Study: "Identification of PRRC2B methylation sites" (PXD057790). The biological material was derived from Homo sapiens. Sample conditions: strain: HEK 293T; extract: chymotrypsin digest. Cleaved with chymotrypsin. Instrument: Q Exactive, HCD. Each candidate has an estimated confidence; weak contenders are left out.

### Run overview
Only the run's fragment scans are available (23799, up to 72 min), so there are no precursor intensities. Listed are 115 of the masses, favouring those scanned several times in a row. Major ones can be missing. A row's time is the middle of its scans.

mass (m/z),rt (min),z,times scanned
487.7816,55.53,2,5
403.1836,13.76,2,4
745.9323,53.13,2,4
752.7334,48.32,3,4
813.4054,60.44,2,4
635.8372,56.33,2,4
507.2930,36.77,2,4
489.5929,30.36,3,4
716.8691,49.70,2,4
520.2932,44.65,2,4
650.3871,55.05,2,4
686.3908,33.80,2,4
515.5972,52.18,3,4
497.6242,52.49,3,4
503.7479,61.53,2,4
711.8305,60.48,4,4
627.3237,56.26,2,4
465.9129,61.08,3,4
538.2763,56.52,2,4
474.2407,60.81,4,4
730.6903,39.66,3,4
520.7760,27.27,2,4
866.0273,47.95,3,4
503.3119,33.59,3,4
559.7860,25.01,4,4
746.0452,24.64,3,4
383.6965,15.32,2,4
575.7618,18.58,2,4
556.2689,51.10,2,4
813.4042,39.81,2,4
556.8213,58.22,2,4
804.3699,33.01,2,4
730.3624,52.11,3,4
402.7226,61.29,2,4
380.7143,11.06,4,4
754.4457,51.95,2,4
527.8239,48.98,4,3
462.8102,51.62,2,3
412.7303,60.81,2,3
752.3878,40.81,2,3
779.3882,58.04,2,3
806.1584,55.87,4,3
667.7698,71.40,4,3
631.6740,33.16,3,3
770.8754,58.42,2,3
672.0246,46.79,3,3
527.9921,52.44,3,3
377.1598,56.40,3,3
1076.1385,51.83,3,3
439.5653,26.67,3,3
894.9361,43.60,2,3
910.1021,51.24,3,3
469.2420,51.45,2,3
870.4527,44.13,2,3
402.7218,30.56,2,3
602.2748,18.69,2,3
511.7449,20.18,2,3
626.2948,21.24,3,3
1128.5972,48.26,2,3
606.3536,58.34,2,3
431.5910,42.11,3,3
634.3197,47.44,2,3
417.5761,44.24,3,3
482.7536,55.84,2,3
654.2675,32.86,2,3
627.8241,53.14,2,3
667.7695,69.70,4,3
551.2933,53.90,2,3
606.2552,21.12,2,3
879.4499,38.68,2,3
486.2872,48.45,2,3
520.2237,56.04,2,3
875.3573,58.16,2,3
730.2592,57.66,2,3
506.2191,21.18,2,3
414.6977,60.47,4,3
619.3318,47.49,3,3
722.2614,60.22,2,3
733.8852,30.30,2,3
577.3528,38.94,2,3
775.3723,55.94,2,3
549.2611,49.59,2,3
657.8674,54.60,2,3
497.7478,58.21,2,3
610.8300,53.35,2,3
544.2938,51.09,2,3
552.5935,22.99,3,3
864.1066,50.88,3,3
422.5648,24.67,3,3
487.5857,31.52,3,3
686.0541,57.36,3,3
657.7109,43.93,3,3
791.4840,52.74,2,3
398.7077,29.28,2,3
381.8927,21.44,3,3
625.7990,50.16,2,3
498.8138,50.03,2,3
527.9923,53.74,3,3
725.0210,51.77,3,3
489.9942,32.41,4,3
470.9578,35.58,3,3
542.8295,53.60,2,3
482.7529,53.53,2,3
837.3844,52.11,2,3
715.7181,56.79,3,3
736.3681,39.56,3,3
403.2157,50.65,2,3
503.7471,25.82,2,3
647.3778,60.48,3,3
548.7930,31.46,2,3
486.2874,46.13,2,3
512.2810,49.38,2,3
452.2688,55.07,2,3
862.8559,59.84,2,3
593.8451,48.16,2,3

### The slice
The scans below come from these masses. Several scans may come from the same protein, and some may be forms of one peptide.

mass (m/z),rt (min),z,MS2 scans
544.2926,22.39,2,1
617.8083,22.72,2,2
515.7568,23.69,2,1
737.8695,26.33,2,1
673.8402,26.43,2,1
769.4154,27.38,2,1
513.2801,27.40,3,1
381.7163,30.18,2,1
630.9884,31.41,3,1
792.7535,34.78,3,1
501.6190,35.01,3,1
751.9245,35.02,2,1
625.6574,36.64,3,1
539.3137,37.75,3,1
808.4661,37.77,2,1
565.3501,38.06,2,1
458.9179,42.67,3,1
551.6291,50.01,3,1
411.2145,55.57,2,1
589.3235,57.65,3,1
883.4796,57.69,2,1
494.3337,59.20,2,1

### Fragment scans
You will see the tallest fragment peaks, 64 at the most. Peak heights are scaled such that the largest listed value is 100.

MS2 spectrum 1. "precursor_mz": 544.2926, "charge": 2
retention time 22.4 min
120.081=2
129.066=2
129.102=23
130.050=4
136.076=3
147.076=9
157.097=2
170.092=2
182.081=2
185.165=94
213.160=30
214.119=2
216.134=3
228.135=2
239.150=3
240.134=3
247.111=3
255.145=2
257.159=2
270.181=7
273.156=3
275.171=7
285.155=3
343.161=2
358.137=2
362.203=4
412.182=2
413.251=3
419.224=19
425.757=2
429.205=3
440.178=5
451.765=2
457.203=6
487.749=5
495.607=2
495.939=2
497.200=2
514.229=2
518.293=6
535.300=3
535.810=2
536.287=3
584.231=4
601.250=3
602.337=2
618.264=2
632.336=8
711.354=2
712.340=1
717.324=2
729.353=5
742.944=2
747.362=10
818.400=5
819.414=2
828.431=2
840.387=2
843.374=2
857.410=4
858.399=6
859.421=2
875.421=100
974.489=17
Likeliest peptide: IVGADNVGSKQ [very strong]
Protein: Large ribosomal subunit protein uL10 (RPLP0, P05388) (or a close relative)
Identified fragments: 129.066 y1-H2O, 129.102 int(VG-CO), 130.050 y1-NH3, 147.076 y1, 157.097 int(VG), 185.165 a2, 213.160 b2, 214.119 int(NV), 216.134 int(SK), 228.135 int(VGA), 255.145 int(GSK-H2O), 257.159 y2-H2O, 270.181 b3, 273.156 int(GSK), 275.171 y2, 343.161 int(VGAD), 358.137 int(GADN), 362.203 y3, 419.224 y4, 429.205 y9-H2O++, 487.749 y10++, 518.293 y5, 632.336 y6, 729.353 y7-H2O, 747.362 y7, 818.400 y8, 857.410 y9-H2O, 858.399 y9-NH3, 875.421 y9, 974.489 y10

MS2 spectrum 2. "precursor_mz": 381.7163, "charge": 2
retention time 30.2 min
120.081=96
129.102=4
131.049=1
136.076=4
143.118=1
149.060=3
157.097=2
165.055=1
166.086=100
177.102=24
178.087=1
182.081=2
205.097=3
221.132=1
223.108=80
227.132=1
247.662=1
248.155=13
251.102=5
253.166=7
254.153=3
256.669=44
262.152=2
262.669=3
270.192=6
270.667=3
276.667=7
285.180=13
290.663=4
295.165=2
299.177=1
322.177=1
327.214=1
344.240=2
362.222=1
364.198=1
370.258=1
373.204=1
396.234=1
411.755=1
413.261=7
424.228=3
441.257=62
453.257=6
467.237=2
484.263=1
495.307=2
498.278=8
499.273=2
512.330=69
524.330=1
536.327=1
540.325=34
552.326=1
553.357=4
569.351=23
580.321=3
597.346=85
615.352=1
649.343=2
Likeliest peptide: IRGNVGF [very strong]
Protein: Large ribosomal subunit protein uL10 (RPLP0, P05388)
Identified fragments: 120.081 Imm-F, 129.102 int(VG-CO), 157.097 int(VG), 166.086 y1, 205.097 y2-H2O, 221.132 b4++, 223.108 y2, 253.166 b2-NH3, 262.152 b5-NH3++, 270.192 b2, 270.667 b5++, 290.663 b6-NH3++, 299.177 b6++, 322.177 y3, 327.214 b3, 373.204 p-NH3++, 413.261 a4, 424.228 b4-NH3, 441.257 b4, 512.330 a5, 540.325 b5, 569.351 a6, 580.321 b6-NH3, 597.346 b6, 649.343 y6

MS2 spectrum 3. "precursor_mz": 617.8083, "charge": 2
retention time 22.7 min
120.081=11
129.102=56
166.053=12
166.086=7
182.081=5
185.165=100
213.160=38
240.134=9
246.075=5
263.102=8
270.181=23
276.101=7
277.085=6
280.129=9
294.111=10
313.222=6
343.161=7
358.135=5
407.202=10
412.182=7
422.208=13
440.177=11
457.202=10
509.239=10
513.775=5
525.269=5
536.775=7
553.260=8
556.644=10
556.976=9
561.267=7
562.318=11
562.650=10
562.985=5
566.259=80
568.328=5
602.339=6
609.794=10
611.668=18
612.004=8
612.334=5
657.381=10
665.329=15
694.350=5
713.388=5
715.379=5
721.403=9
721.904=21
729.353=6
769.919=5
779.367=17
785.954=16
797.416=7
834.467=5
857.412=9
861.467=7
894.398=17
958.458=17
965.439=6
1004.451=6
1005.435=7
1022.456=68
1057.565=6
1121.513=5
Relative to scan 1, the neutral mass is about 147.03 Da heavier. Shared peaks include scan 1's b2 and b3. Moved by the same mass: that scan's y1 to 294.111 (y2 here), y2 to 422.208 (y3 here), y3 to 509.239 (y4 here), y4 to 566.259 (y5 here), y5 to 665.329 (y6 here).
Likeliest peptide: IVGADNVGSKQM[+15.9949] [very strong]
Protein: Large ribosomal subunit protein uL10 (RPLP0, P05388) (or a close relative)
Identified fragments: 166.053 y1, 185.165 a2, 213.160 b2, 270.181 b3, 276.101 y2-H2O, 277.085 y2-NH3, 294.111 y2, 343.161 int(VGAD), 358.135 int(GADN), 422.208 y3, 509.239 y4, 553.260 b6-NH3, 561.267 y11++, 566.259 y5, 665.329 y6, 779.367 y7, 894.398 y8, 958.458 y10-CH4SO, 965.439 y9, 1004.451 y10-H2O, 1005.435 y10-NH3, 1022.456 y10

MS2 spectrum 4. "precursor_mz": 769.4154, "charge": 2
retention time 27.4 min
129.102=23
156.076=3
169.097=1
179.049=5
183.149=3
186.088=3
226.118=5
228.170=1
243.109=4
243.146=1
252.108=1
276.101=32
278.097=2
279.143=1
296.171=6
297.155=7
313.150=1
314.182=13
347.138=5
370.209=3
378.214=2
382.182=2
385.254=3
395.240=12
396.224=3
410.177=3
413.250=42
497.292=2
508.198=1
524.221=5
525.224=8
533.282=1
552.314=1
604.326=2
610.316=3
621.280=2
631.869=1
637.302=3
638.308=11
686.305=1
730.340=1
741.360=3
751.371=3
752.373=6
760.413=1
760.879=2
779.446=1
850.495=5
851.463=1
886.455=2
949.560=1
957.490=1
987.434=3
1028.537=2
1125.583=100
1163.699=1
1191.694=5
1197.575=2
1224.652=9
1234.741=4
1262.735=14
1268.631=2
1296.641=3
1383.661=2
Likeliest peptide: ANKVPAAARAGAIAPC[+57.0215] [very strong]
Protein: Large ribosomal subunit protein uL10 (RPLP0, P05388) (or a close relative)
Identified fragments: 169.097 int(PA), 179.049 y1, 186.088 b2, 228.170 int(KV), 243.146 int(NK), 276.101 y2, 296.171 b3-H2O, 297.155 b3-NH3, 314.182 b3, 347.138 y3, 385.254 a4, 395.240 b4-H2O, 396.224 b4-NH3, 413.250 b4, 631.869 b14++, 760.413 p-H2O++, 886.455 y9, 957.490 y10, 1028.537 y11, 1125.583 y12, 1163.699 a13, 1191.694 b13, 1224.652 y13, 1234.741 a14, 1262.735 b14

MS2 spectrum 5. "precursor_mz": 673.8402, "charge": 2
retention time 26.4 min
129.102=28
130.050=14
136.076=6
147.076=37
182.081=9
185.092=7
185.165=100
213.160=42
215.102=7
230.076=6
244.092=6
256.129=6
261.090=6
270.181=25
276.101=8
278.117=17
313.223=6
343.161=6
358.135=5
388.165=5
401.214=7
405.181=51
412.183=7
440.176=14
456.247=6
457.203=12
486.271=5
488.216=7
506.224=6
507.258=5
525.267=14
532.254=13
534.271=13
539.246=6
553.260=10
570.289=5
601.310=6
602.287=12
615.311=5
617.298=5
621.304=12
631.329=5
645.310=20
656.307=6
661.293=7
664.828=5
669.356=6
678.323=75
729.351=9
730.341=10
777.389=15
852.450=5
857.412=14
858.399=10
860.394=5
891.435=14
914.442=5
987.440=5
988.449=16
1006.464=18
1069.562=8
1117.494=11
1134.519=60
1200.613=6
Compared with scan 1, this peptide measures about 259.10 Da heavier. Shared peaks include scan 1's b2, b3 and y1. Moved by the same mass: scan 1's y2 to 534.271 (y4 here), y3 to 621.304 (y5 here), y4 to 678.323 (y6 here), y5 to 777.389 (y7 here), y6 to 891.435 (y8 here).
Likeliest peptide: IVGADNVGSKQMQ [very strong]
Protein: Large ribosomal subunit protein uL10 (RPLP0, P05388) (or a close relative)
Identified fragments: 130.050 y1-NH3, 147.076 y1, 185.165 a2, 213.160 b2, 230.076 int(DN), 244.092 int(GAD), 261.090 y2-NH3, 270.181 b3, 278.117 y2, 343.161 int(VGAD), 358.135 int(GADN), 388.165 y3-H2O, 401.214 int(GSKQ), 456.247 b5, 534.271 y4, 553.260 b6-NH3, 570.289 b6, 617.298 y12++, 621.304 y5, 661.293 y6-NH3, 664.828 p-H2O++, 669.356 b7, 678.323 y6, 777.389 y7, 891.435 y8, 988.449 y9-H2O, 1006.464 y9, 1069.562 b11, 1117.494 y11-NH3, 1134.519 y11, 1200.613 b12

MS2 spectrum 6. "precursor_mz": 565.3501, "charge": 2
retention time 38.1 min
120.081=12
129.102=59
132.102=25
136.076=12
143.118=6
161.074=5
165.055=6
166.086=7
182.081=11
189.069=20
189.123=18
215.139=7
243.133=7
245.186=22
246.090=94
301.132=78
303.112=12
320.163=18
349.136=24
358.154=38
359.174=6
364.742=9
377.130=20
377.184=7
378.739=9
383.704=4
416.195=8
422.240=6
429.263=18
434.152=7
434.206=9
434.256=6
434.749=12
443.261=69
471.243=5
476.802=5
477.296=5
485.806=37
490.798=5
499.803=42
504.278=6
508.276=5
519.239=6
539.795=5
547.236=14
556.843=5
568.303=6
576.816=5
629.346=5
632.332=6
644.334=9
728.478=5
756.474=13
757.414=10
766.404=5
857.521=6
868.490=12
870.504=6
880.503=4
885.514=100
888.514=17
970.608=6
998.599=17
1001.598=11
Likeliest peptide: KISRGTIEIL [very strong]
Protein: Large ribosomal subunit protein uL10 (RPLP0, P05388) (or a close relative)
Identified fragments: 132.102 y1, 245.186 y2, 378.739 b7++, 434.256 b8-H2O++, 434.749 b8-NH3++, 443.261 b8++, 490.798 b9-H2O++, 499.803 b9++, 728.478 a7, 756.474 b7, 857.521 a8, 868.490 b8-NH3, 870.504 y8-H2O, 885.514 b8, 888.514 y8, 970.608 a9, 998.599 b9, 1001.598 y9

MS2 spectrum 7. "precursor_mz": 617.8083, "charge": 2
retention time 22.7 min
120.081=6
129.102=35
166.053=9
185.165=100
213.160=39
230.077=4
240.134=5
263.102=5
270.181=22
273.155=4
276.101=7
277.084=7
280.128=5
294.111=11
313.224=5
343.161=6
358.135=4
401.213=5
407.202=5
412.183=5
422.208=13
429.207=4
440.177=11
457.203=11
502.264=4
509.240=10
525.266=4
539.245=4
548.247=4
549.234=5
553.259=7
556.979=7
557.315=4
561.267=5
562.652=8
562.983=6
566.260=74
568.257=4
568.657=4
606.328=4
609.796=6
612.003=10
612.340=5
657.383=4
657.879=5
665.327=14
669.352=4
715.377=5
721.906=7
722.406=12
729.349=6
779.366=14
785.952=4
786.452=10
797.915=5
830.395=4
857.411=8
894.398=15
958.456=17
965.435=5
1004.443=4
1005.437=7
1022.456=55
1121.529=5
Same precursor as scan 3 and at about the same time. The peaks in common include scan 3's y4, y5, y6, y7, y8, y9, y10 and y11++.
Likeliest peptide: IVGADNVGSKQM[+15.9949] [very strong]
Protein: Large ribosomal subunit protein uL10 (RPLP0, P05388) (or a close relative)
Identified fragments: 166.053 y1, 185.165 a2, 213.160 b2, 230.077 int(DN), 270.181 b3, 273.155 int(GSK), 276.101 y2-H2O, 277.084 y2-NH3, 294.111 y2, 343.161 int(VGAD), 358.135 int(GADN), 401.213 int(GSKQ), 422.208 y3, 502.264 y5-CH4SO, 509.240 y4, 548.247 y5-H2O, 549.234 y5-NH3, 553.259 b6-NH3, 561.267 y11++, 566.260 y5, 665.327 y6, 669.352 b7, 715.377 y7-CH4SO, 779.366 y7, 830.395 y8-CH4SO, 894.398 y8, 958.456 y10-CH4SO, 965.435 y9, 1004.443 y10-H2O, 1005.437 y10-NH3, 1022.456 y10, 1121.529 y11

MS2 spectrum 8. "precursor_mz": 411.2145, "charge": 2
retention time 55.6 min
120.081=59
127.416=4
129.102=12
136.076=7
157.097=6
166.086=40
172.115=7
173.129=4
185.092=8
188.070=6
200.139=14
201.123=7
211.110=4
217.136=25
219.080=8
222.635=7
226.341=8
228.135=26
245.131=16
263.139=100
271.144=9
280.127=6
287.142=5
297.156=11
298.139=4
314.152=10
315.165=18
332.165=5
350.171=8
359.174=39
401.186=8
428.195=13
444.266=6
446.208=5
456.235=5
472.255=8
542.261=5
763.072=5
Likeliest peptide: MLNISPF [very strong]
Protein: Large ribosomal subunit protein uL10 (RPLP0, P05388) (or a close relative)
Identified fragments: 120.081 Imm-F, 157.097 int(SP-CO), 166.086 y1, 173.129 int(IS-CO), 185.092 int(SP), 200.139 int(LN-CO), 201.123 int(IS), 217.136 a2, 228.135 int(LN), 245.131 b2, 263.139 y2, 297.156 int(NIS-H2O), 315.165 int(NIS), 350.171 y3, 359.174 b3, 444.266 a4, 472.255 b4, 542.261 b5-NH3

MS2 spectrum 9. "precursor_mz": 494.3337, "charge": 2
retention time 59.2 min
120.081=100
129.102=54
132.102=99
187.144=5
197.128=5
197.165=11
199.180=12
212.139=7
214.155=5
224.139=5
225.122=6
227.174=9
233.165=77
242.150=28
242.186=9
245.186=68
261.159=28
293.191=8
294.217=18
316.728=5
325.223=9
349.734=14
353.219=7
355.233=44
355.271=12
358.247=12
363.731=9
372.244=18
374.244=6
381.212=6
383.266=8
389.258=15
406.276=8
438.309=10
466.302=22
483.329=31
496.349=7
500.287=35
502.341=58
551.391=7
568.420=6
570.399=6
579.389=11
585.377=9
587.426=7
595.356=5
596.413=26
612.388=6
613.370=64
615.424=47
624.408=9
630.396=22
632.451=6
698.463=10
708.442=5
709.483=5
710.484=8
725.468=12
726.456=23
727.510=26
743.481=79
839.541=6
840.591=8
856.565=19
Likeliest peptide: FLKIIQLL [very strong]
Protein: Large ribosomal subunit protein uL10 (RPLP0, P05388) (or a close relative)
Identified fragments: 120.081 Imm-F, 132.102 y1, 214.155 int(IQ-CO), 227.174 y2-H2O, 233.165 a2, 242.150 int(IQ), 242.186 int(LK), 245.186 y2, 261.159 b2, 355.233 y3-H2O, 355.271 int(LKI), 363.731 b6-NH3++, 372.244 b6++, 389.258 b3, 483.329 int(KIIQ), 502.341 b4, 587.426 a5, 615.424 b5, 710.484 y6-NH3, 725.468 b6-H2O, 726.456 b6-NH3, 727.510 y6, 743.481 b6, 839.541 b7-NH3, 840.591 y7, 856.565 b7

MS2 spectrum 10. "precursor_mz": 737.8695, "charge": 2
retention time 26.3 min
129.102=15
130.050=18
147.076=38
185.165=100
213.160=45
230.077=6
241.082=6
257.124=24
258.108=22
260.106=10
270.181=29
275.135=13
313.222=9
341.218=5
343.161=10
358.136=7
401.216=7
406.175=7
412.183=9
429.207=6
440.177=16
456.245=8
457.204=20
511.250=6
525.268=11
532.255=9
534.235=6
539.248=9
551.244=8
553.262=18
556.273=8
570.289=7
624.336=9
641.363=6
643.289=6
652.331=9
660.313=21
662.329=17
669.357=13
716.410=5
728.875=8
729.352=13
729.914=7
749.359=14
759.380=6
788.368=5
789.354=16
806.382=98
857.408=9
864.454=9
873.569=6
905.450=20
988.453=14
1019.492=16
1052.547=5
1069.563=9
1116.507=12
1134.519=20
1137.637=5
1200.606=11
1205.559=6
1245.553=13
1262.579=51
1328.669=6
Relative to scan 5, the neutral mass is about 128.06 Da heavier. Shared peaks include that scan's b2, b3, b5, b6, b7, b11, b12 and y1. Shifted by that mass: that scan's y2 to 406.175 (y3 here), y4 to 662.329 (y5 here), y5 to 749.359 (y6 here), y6 to 806.382 (y7 here), y7 to 905.450 (y8 here).
Likeliest peptide: IVGADNVGSKQMQQ [very strong]
Protein: Large ribosomal subunit protein uL10 (RPLP0, P05388) (or a close relative)
Identified fragments: 130.050 y1-NH3, 147.076 y1, 185.165 a2, 213.160 b2, 230.077 int(DN), 257.124 y2-H2O, 258.108 y2-NH3, 260.106 int(QM), 270.181 b3, 275.135 y2, 313.222 a4, 341.218 b4, 343.161 int(VGAD), 358.136 int(GADN), 401.216 int(GSKQ), 406.175 y3, 456.245 b5, 534.235 y4, 553.262 b6-NH3, 570.289 b6, 641.363 a7, 652.331 b7-NH3, 662.329 y5, 669.357 b7, 729.352 p-NH3++, 749.359 y6, 788.368 y7-H2O, 789.354 y7-NH3, 806.382 y7, 905.450 y8, 1019.492 y9, 1069.563 b11, 1116.507 y10-H2O, 1134.519 y10, 1200.606 b12, 1205.559 y11, 1245.553 y12-NH3, 1262.579 y12, 1328.669 b13

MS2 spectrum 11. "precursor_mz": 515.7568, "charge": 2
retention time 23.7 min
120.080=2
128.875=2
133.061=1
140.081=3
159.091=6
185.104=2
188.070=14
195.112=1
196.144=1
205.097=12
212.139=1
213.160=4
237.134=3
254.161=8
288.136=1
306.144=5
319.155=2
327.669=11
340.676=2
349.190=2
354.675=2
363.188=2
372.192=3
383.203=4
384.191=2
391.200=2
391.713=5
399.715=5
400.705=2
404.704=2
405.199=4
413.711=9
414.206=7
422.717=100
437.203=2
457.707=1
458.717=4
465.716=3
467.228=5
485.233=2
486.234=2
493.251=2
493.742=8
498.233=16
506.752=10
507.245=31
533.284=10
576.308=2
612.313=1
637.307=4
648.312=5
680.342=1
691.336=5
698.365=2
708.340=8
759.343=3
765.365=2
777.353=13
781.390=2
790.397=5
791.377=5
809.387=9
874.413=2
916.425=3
Likeliest peptide: PREDRATW [very strong]
Protein: Large ribosomal subunit protein uL10 (RPLP0, P05388) (or a close relative)
Identified fragments: 159.091 Imm-W, 205.097 y1, 237.134 b2-NH3, 254.161 b2, 288.136 y2-H2O, 306.144 y2, 319.155 b5-NH3++, 327.669 b5++, 354.675 b6-NH3++, 363.188 b6++, 383.203 b3, 404.704 b7-H2O++, 405.199 b7-NH3++, 413.711 b7++, 458.717 y7-NH3++, 467.228 y7++, 498.233 b4, 506.752 p-H2O++, 507.245 p-NH3++, 533.284 y4, 637.307 b5-NH3, 648.312 y5, 708.340 b6-NH3, 759.343 y6-H2O, 777.353 y6, 809.387 b7-NH3, 916.425 y7-NH3

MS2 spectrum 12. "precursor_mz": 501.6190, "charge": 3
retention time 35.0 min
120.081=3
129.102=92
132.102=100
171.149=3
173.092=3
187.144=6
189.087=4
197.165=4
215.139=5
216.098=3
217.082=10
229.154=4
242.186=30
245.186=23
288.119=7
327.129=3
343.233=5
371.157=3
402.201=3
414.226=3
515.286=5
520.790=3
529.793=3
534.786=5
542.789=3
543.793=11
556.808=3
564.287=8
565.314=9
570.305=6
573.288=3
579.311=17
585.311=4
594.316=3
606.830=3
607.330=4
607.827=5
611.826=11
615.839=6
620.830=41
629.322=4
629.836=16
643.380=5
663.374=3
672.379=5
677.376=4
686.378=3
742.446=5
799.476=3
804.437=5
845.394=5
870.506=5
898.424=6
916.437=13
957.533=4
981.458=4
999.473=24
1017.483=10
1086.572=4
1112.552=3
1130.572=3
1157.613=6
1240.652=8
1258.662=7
Likeliest peptide: IKTGDKVGASEATLL [very strong]
Protein: Large ribosomal subunit protein uL10 (RPLP0, P05388) (or a close relative)
Identified fragments: 132.102 y1, 173.092 int(AT), 187.144 int(TL-CO), 189.087 int(SE-CO), 215.139 int(TL), 216.098 int(GAS), 217.082 int(SE), 242.186 b2, 245.186 y2, 288.119 int(ASE), 343.233 b3, 402.201 int(KTGD), 515.286 b5, 534.786 b11-H2O++, 543.793 b11++, 570.305 b12-H2O++, 579.311 b12++, 620.830 b13-H2O++, 629.836 b13++, 643.380 b6, 677.376 b14-H2O++, 686.378 b14++, 742.446 b7, 799.476 b8, 870.506 b9, 957.533 b10, 1086.572 b11, 1157.613 b12, 1240.652 b13-H2O, 1258.662 b13

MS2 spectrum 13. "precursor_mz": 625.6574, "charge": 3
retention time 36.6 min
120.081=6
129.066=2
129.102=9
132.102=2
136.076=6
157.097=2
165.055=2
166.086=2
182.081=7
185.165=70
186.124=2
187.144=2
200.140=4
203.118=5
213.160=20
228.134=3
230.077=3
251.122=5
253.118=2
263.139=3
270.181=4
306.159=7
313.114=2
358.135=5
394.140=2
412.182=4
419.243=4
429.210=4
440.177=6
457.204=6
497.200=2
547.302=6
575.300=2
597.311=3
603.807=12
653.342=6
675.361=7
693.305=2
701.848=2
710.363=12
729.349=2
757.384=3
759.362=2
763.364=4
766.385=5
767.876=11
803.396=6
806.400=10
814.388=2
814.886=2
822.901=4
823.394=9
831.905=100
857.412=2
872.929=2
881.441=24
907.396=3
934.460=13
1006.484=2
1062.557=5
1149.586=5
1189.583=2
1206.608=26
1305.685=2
Against scan 10, the neutral mass is about 400.23 Da heavier. The peaks in common include scan 10's b2 and b3. Moved by the same mass: that scan's y1 to 547.302 (y4 here), y2 to 675.361 (y5 here), y3 to 806.400 (y6 here), y4 to 934.460 (y7 here), y5 to 1062.557 (y8 here).
Likeliest peptide: IVGADNVGSKQMQQIRM [very strong]
Protein: Large ribosomal subunit protein uL10 (RPLP0, P05388) (or a close relative)
Identified fragments: 129.066 int(GA), 129.102 int(VG-CO), 157.097 int(VG), 185.165 a2, 213.160 b2, 228.134 int(VGA), 230.077 int(DN), 270.181 b3, 306.159 y2, 358.135 int(GADN), 419.243 y3, 547.302 y4, 575.300 y9++, 603.807 y10++, 653.342 y11++, 675.361 y5, 701.848 y12-NH3++, 710.363 y12++, 759.362 y13-NH3++, 767.876 y13++, 803.396 y14++, 806.400 y6, 822.901 y15-H2O++, 823.394 y15-NH3++, 831.905 y15++, 872.929 y16-NH3++, 881.441 y16++, 934.460 y7, 1062.557 y8, 1149.586 y9, 1189.583 y10-NH3, 1206.608 y10, 1305.685 y11

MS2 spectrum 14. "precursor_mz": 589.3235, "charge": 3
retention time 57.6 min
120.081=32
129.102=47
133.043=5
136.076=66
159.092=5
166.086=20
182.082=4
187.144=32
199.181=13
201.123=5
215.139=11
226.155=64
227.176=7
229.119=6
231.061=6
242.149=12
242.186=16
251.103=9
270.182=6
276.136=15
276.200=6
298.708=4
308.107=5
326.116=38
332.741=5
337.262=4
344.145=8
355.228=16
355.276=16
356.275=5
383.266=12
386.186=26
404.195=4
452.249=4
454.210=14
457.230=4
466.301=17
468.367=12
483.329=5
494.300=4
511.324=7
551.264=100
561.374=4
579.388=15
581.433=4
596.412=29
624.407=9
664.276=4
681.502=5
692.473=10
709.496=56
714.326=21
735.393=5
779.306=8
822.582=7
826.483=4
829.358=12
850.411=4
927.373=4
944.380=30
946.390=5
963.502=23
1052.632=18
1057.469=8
Likeliest peptide: LKIIQLLDDYPKC[+57.0215]F [very strong]
Protein: Large ribosomal subunit protein uL10 (RPLP0, P05388) (or a close relative)
Identified fragments: 120.081 Imm-F, 133.043 Imm-C(cam), 136.076 Imm-Y, 166.086 y1, 199.181 int(II-CO), 201.123 int(LD-CO), 226.155 int(PK), 227.176 int(II), 229.119 int(LD), 231.061 int(DD), 242.149 int(IQ), 242.186 b2, 276.136 y4++, 298.708 b5++, 308.107 y2-H2O, 326.116 y2, 337.262 b3-H2O, 344.145 int(LDD), 386.186 int(PKC[+57.0215]), 454.210 y3, 457.230 int(LLDD), 483.329 int(KIIQ), 551.264 y4, 579.388 b5-NH3, 596.412 b5, 681.502 a6, 692.473 b6-NH3, 709.496 b6, 714.326 y5, 822.582 b7, 829.358 y6, 944.380 y7, 1052.632 b9, 1057.469 y8

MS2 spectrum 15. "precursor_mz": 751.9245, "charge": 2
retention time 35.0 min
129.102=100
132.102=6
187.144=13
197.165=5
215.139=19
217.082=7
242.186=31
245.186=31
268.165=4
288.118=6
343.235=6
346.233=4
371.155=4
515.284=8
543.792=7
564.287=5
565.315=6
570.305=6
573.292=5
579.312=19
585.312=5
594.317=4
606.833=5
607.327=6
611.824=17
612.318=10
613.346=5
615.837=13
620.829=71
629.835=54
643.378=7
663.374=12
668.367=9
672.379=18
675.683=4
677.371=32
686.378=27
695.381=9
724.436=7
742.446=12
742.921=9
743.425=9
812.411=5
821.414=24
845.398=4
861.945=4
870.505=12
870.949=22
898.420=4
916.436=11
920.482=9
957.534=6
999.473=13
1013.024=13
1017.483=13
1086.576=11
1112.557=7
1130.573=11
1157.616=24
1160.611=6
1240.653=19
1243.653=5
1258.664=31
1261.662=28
The same neutral mass as scan 12, in a different charge state and at about the same time. Recurring here: scan 12's b11++, b12, b12++, b13, b13++, b14++, y1 and y2.
Likeliest peptide: IKTGDKVGASEATLL [very strong]
Protein: Large ribosomal subunit protein uL10 (RPLP0, P05388) (or a close relative)
Identified fragments: 132.102 y1, 187.144 int(TL-CO), 215.139 int(TL), 217.082 int(SE), 242.186 b2, 245.186 y2, 288.118 int(ASE), 343.235 b3, 346.233 y3, 515.284 b5, 543.792 b11++, 570.305 b12-H2O++, 579.312 b12++, 620.829 b13-H2O++, 629.835 b13++, 643.378 b6, 677.371 b14-H2O++, 686.378 b14++, 695.381 y14++, 724.436 b7-H2O, 742.446 b7, 742.921 p-H2O++, 743.425 p-H2O++ isotope, 870.505 b9, 957.534 b10, 1086.576 b11, 1157.616 b12, 1160.611 y12, 1240.653 b13-H2O, 1243.653 y13-H2O, 1258.664 b13, 1261.662 y13

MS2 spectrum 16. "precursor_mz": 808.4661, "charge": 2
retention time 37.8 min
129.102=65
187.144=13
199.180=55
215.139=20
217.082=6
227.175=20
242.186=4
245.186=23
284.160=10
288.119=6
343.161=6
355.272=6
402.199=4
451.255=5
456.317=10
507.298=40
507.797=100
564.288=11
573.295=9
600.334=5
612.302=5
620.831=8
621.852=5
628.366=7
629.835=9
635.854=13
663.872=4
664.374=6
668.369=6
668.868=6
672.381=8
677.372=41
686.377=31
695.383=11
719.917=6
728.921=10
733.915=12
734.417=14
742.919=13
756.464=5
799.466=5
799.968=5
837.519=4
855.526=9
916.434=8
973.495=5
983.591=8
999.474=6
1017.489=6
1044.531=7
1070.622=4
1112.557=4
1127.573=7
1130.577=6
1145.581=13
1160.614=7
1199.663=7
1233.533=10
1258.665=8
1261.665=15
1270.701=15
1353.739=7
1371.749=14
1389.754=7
Relative to scan 12, the neutral mass is about 113.08 Da heavier. The peaks in common include scan 12's y2. Moved by the same mass: scan 12's b2 to 355.272 (b3 here), b3 to 456.317 (b4 here), b5 to 628.366 (b6 here), b6 to 756.464 (b7 here), b7 to 855.526 (b8 here).
Likeliest peptide: LIKTGDKVGASEATLL [very strong]
Protein: Large ribosomal subunit protein uL10 (RPLP0, P05388) (or a close relative)
Identified fragments: 187.144 int(TL-CO), 199.180 a2, 215.139 int(TL), 217.082 int(SE), 227.175 b2, 242.186 int(IK), 245.186 y2, 288.119 int(ASE), 355.272 b3, 402.199 int(KTGD), 456.317 b4, 600.334 b12++, 628.366 b6, 635.854 b13++, 677.372 b14-H2O++, 686.377 b14++, 695.383 y14++, 733.915 b15-H2O++, 734.417 b15-H2O++ isotope, 742.919 b15++, 756.464 b7, 799.466 p-H2O++, 799.968 p-H2O++ isotope, 837.519 b8-H2O, 855.526 b8, 983.591 b10, 1070.622 b11, 1160.614 y12, 1199.663 b12, 1261.665 y13, 1270.701 b13, 1353.739 b14-H2O, 1371.749 b14, 1389.754 y14

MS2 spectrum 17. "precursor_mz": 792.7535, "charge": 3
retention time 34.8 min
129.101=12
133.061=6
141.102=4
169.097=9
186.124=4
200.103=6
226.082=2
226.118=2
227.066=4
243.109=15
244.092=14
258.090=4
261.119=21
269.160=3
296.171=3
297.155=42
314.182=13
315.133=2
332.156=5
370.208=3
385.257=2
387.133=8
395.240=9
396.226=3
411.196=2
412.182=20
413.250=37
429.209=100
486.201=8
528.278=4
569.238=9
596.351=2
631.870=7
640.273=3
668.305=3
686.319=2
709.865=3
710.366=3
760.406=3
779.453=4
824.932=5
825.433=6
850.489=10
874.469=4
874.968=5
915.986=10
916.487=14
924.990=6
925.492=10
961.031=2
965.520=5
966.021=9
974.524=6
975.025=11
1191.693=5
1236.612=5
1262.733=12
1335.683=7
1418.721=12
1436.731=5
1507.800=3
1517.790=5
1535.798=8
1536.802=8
Against scan 4, the neutral mass is about 838.42 Da heavier. Shared peaks include that scan's b3, b4, b13, b14 and b14++.
Likeliest peptide: ANKVPAAARAGAIAPC[+57.0215]EVTVPAQN [very strong]
Protein: Large ribosomal subunit protein uL10 (RPLP0, P05388) (or a close relative)
Identified fragments: 133.061 y1, 141.102 int(PA-CO), 169.097 int(PA), 200.103 int(AQ), 243.109 y2-H2O, 244.092 y2-NH3, 258.090 int(PC[+57.0215]), 261.119 y2, 296.171 b3-H2O, 297.155 b3-NH3, 314.182 b3, 315.133 y3-NH3, 332.156 y3, 385.257 a4, 387.133 int(PC[+57.0215]E), 395.240 b4-H2O, 396.226 b4-NH3, 411.196 y4-H2O, 412.182 y4-NH3, 413.250 b4, 429.209 y4, 486.201 int(PC[+57.0215]EV), 528.278 y5, 596.351 b13++, 631.870 b14++, 686.319 int(PC[+57.0215]EVTV), 760.406 b16++, 824.932 b17++, 825.433 b17++ isotope, 874.469 b18++, 874.968 b18++ isotope, 915.986 b19-H2O++, 916.487 b19-H2O++ isotope, 924.990 b19++, 925.492 b19++ isotope, 965.520 b20-H2O++, 966.021 b20-H2O++ isotope, 974.524 b20++, 975.025 b20++ isotope, 1191.693 b13, 1262.733 b14

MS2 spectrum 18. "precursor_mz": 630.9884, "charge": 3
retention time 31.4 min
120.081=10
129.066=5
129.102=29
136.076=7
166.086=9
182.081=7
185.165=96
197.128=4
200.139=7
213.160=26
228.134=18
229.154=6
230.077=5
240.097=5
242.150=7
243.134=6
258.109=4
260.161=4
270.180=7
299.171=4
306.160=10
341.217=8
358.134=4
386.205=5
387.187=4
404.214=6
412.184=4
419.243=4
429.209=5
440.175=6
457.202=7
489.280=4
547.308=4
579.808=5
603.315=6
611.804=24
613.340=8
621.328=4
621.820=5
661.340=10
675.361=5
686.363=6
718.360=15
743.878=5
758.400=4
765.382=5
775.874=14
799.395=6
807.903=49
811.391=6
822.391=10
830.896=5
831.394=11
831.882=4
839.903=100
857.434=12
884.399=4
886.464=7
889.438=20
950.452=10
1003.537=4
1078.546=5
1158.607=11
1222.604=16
Relative to scan 13, the neutral mass is about 15.99 Da heavier. The peaks in common include that scan's b2, b3, y2, y3 and y5. Shifted by that mass, divided by the ion's charge: that scan's y6 to 822.391, y7 to 950.452, y8 to 1078.546, y10 to 1222.604, y10++ to 611.804.
Likeliest peptide: IVGADNVGSKQM[+15.9949]QQIRM [very strong]
Protein: Large ribosomal subunit protein uL10 (RPLP0, P05388) (or a close relative)
Identified fragments: 129.066 int(GA), 185.165 a2, 213.160 b2, 228.134 int(VGA), 230.077 int(DN), 242.150 int(QI), 270.180 b3, 306.160 y2, 341.217 b4, 358.134 int(GADN), 419.243 y3, 579.808 y10-CH4SO++, 611.804 y10++, 661.340 y11++, 675.361 y5, 686.363 y12-CH4SO++, 718.360 y12++, 743.878 y13-CH4SO++, 758.400 y6-CH4SO, 775.874 y13++, 807.903 y15-CH4SO++, 811.391 y14++, 822.391 y6, 830.896 y15-H2O++, 831.394 y15-NH3++, 839.903 y15++, 857.434 y16-CH4SO++, 889.438 y16++, 950.452 y7, 1078.546 y8, 1158.607 y10-CH4SO, 1222.604 y10

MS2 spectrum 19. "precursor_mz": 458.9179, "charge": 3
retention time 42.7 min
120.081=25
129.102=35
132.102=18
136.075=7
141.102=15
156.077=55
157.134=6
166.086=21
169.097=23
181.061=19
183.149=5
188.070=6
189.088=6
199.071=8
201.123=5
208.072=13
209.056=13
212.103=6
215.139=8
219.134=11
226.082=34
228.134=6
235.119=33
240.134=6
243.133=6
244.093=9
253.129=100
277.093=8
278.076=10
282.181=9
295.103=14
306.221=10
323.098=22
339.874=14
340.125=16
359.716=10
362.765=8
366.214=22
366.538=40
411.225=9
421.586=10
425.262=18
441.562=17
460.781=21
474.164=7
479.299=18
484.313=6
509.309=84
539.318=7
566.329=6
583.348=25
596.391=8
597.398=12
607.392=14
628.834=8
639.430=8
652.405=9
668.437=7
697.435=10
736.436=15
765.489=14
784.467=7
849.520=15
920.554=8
Likeliest peptide: ENNPALEKLLPH [very strong]
Protein: Large ribosomal subunit protein uL10 (RPLP0, P05388) (or a close relative)
Identified fragments: 141.102 int(PA-CO), 156.077 y1, 169.097 int(PA), 212.103 int(NP), 215.139 int(LE-CO), 226.082 b2-H2O, 235.119 y2-H2O, 243.133 int(LE), 244.093 b2, 253.129 y2, 282.181 int(PAL), 339.874 y9+++, 340.125 b3-H2O, 359.716 y6-H2O++, 366.214 y3, 411.225 int(PALE), 425.262 y7++, 460.781 y8++, 479.299 y4, 484.313 int(LEKL), 509.309 y9++, 539.318 int(PALEK), 566.329 y10++, 607.392 y5, 652.405 int(PALEKL), 736.436 y6, 849.520 y7, 920.554 y8

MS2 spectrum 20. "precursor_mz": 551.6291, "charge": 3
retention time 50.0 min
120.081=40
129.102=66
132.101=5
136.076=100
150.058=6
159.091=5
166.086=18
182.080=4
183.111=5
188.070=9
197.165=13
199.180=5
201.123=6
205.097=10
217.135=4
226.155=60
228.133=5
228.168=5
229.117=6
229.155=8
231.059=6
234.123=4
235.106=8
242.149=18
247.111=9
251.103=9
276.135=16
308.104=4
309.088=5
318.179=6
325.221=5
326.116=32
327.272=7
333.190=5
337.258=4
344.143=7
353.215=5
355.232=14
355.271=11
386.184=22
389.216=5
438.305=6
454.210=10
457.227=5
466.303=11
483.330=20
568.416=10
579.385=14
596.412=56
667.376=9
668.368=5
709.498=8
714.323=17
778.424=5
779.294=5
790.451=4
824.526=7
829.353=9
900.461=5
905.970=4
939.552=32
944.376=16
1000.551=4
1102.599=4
Against scan 14, the neutral mass is about 113.08 Da lighter. The peaks in common include that scan's y1, y2, y3, y4++, y5, y6 and y7. Moved by the same mass: that scan's b5 to 483.330 (b4 here), b6 to 596.412 (b5 here), b7 to 709.498 (b6 here), b9 to 939.552 (b8 here).
Likeliest peptide: KIIQLLDDYPKC[+57.0215]F [very strong]
Protein: Large ribosomal subunit protein uL10 (RPLP0, P05388) (or a close relative)
Identified fragments: 120.081 Imm-F, 136.076 Imm-Y, 166.086 y1, 201.123 int(LD-CO), 226.155 int(PK), 229.117 int(LD), 231.059 int(DD), 242.149 int(IQ), 276.135 y4++, 308.104 y2-H2O, 326.116 y2, 327.272 a3, 337.258 b3-H2O, 344.143 int(LDD), 355.232 int(IIQ), 355.271 b3, 386.184 int(PKC[+57.0215]), 389.216 int(YPK), 454.210 y3, 457.227 int(LLDD), 466.303 b4-NH3, 483.330 b4, 568.416 a5, 579.385 b5-NH3, 596.412 b5, 709.498 b6, 714.323 y5, 824.526 b7, 829.353 y6, 939.552 b8, 944.376 y7, 1102.599 b9

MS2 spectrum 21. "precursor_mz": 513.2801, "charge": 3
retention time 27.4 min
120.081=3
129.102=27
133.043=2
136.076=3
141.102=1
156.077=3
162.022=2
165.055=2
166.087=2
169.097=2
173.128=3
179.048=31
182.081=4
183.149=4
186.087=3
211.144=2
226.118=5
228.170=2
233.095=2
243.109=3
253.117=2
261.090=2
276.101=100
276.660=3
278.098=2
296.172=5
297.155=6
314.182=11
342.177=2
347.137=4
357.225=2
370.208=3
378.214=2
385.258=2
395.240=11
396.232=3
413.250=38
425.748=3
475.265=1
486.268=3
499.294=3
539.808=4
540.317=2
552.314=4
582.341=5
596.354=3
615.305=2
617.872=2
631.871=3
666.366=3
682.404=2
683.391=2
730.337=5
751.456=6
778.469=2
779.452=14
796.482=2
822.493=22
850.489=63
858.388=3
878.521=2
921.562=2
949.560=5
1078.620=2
Same neutral mass as scan 4, at another charge and at about the same time. Recurring here: scan 4's b2, b3, b4, b14++, y1, y2 and y3.
Likeliest peptide: ANKVPAAARAGAIAPC[+57.0215] [strong]
Protein: Large ribosomal subunit protein uL10 (RPLP0, P05388) (or a close relative)
Identified fragments: 133.043 Imm-C(cam), 141.102 int(PA-CO), 169.097 int(PA), 179.048 y1, 186.087 b2, 228.170 int(KV), 276.101 y2, 296.172 b3-H2O, 297.155 b3-NH3, 314.182 b3, 347.137 y3, 385.258 a4, 395.240 b4-H2O, 413.250 b4, 539.808 b12++, 596.354 b13++, 631.871 b14++, 1078.620 b12

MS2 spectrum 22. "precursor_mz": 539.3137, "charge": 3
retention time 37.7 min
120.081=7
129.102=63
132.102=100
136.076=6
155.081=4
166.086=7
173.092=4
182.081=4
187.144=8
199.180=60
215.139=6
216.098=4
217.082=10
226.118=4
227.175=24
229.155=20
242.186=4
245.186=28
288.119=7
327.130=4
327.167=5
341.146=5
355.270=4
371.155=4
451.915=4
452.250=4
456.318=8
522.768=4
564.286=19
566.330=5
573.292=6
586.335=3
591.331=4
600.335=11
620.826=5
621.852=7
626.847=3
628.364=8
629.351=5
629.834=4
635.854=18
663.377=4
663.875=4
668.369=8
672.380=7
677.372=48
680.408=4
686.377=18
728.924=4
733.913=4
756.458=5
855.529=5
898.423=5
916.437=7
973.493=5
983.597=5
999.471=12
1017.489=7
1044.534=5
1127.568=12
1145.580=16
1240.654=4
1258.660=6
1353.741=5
Same neutral mass as scan 16, in a different charge state and at about the same time. Recurring here: that scan's b6, b7, b8, b10, b12++, b13++, b14++ and y2.
Likeliest peptide: LIKTGDKVGASEATLL [very strong]
Protein: Large ribosomal subunit protein uL10 (RPLP0, P05388) (or a close relative)
Identified fragments: 132.102 y1, 155.081 int(AT-H2O), 173.092 int(AT), 187.144 int(TL-CO), 199.180 a2, 215.139 int(TL), 216.098 int(GAS), 217.082 int(SE), 227.175 b2, 242.186 int(IK), 245.186 y2, 288.119 int(ASE), 355.270 b3, 456.318 b4, 591.331 b12-H2O++, 600.335 b12++, 626.847 b13-H2O++, 628.364 b6, 635.854 b13++, 677.372 b14-H2O++, 686.377 b14++, 733.913 b15-H2O++, 756.458 b7, 855.529 b8, 983.597 b10, 1353.741 b14-H2O

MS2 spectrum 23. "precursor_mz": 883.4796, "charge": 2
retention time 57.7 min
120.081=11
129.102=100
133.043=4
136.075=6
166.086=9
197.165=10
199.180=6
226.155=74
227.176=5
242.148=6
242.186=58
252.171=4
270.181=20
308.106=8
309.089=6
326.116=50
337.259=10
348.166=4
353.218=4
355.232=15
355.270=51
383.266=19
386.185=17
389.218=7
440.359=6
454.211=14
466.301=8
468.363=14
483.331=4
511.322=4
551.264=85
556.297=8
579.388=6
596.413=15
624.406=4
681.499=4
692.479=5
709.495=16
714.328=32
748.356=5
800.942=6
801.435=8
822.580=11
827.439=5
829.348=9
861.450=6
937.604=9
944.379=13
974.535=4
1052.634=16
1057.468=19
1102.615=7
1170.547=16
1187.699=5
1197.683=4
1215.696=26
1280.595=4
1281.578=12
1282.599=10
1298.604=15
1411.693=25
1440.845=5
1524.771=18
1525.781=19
Same neutral mass as scan 14, at another charge and at about the same time. Shared peaks include scan 14's y1, y2, y3, y4, y5, y6, y7 and y8.
Likeliest peptide: LKIIQLLDDYPKC[+57.0215]F [very strong]
Protein: Large ribosomal subunit protein uL10 (RPLP0, P05388) (or a close relative)
Identified fragments: 120.081 Imm-F, 133.043 Imm-C(cam), 136.075 Imm-Y, 166.086 y1, 199.180 int(II-CO), 226.155 int(PK), 227.176 int(II), 242.148 int(IQ), 242.186 b2, 308.106 y2-H2O, 326.116 y2, 337.259 b3-H2O, 355.232 int(IIQ), 355.270 b3, 386.185 int(PKC[+57.0215]), 389.218 int(YPK), 454.211 y3, 483.331 int(KIIQ), 551.264 y4, 579.388 b5-NH3, 596.413 b5, 681.499 a6, 709.495 b6, 714.328 y5, 800.942 b13++, 822.580 b7, 829.348 y6, 937.604 b8, 944.379 y7, 1052.634 b9, 1057.468 y8, 1170.547 y9, 1187.699 a10, 1197.683 b10-H2O, 1215.696 b10, 1280.595 y10-H2O, 1281.578 y10-NH3, 1298.604 y10, 1411.693 y11, 1440.845 b12, 1524.771 y12, 1525.781 y12 isotope

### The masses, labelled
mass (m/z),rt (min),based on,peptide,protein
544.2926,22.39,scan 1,IVGADNVGSKQ,RPLP0 (or a close relative)
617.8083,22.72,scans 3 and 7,IVGADNVGSKQM[+15.9949],RPLP0 (or a close relative)
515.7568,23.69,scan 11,PREDRATW,RPLP0 (or a close relative)
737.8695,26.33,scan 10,IVGADNVGSKQMQQ,RPLP0 (or a close relative)
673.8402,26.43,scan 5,IVGADNVGSKQMQ,RPLP0 (or a close relative)
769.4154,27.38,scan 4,ANKVPAAARAGAIAPC[+57.0215],RPLP0 (or a close relative)
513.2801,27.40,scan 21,ANKVPAAARAGAIAPC[+57.0215],RPLP0 (or a close relative)
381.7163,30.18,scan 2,IRGNVGF,RPLP0
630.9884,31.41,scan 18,IVGADNVGSKQM[+15.9949]QQIRM,RPLP0 (or a close relative)
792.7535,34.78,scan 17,ANKVPAAARAGAIAPC[+57.0215]EVTVPAQN,RPLP0 (or a close relative)
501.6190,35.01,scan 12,IKTGDKVGASEATLL,RPLP0 (or a close relative)
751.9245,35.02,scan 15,IKTGDKVGASEATLL,RPLP0 (or a close relative)
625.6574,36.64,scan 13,IVGADNVGSKQMQQIRM,RPLP0 (or a close relative)
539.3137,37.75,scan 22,LIKTGDKVGASEATLL,RPLP0 (or a close relative)
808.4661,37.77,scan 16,LIKTGDKVGASEATLL,RPLP0 (or a close relative)
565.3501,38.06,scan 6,KISRGTIEIL,RPLP0 (or a close relative)
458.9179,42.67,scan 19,ENNPALEKLLPH,RPLP0 (or a close relative)
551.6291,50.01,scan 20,KIIQLLDDYPKC[+57.0215]F,RPLP0 (or a close relative)
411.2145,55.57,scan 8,MLNISPF,RPLP0 (or a close relative)
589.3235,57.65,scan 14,LKIIQLLDDYPKC[+57.0215]F,RPLP0 (or a close relative)
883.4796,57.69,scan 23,LKIIQLLDDYPKC[+57.0215]F,RPLP0 (or a close relative)
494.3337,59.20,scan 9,FLKIIQLL,RPLP0 (or a close relative)

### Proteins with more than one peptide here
- Scans 1, 2, 3, 4, 5, 6, 7, 8, 9, 10, 11, 12, 13, 14, 15, 16, 17, 18, 19, 20, 21, 22 and 23: 17 peptides of Large ribosomal subunit protein uL10 (RPLP0, P05388). These scans cover residues 2-9, 14-45, 70-88, 104-127, 146-155, 160-175 and 177-183 of its 317 residues. 16 of the peptides could also come from a close relative.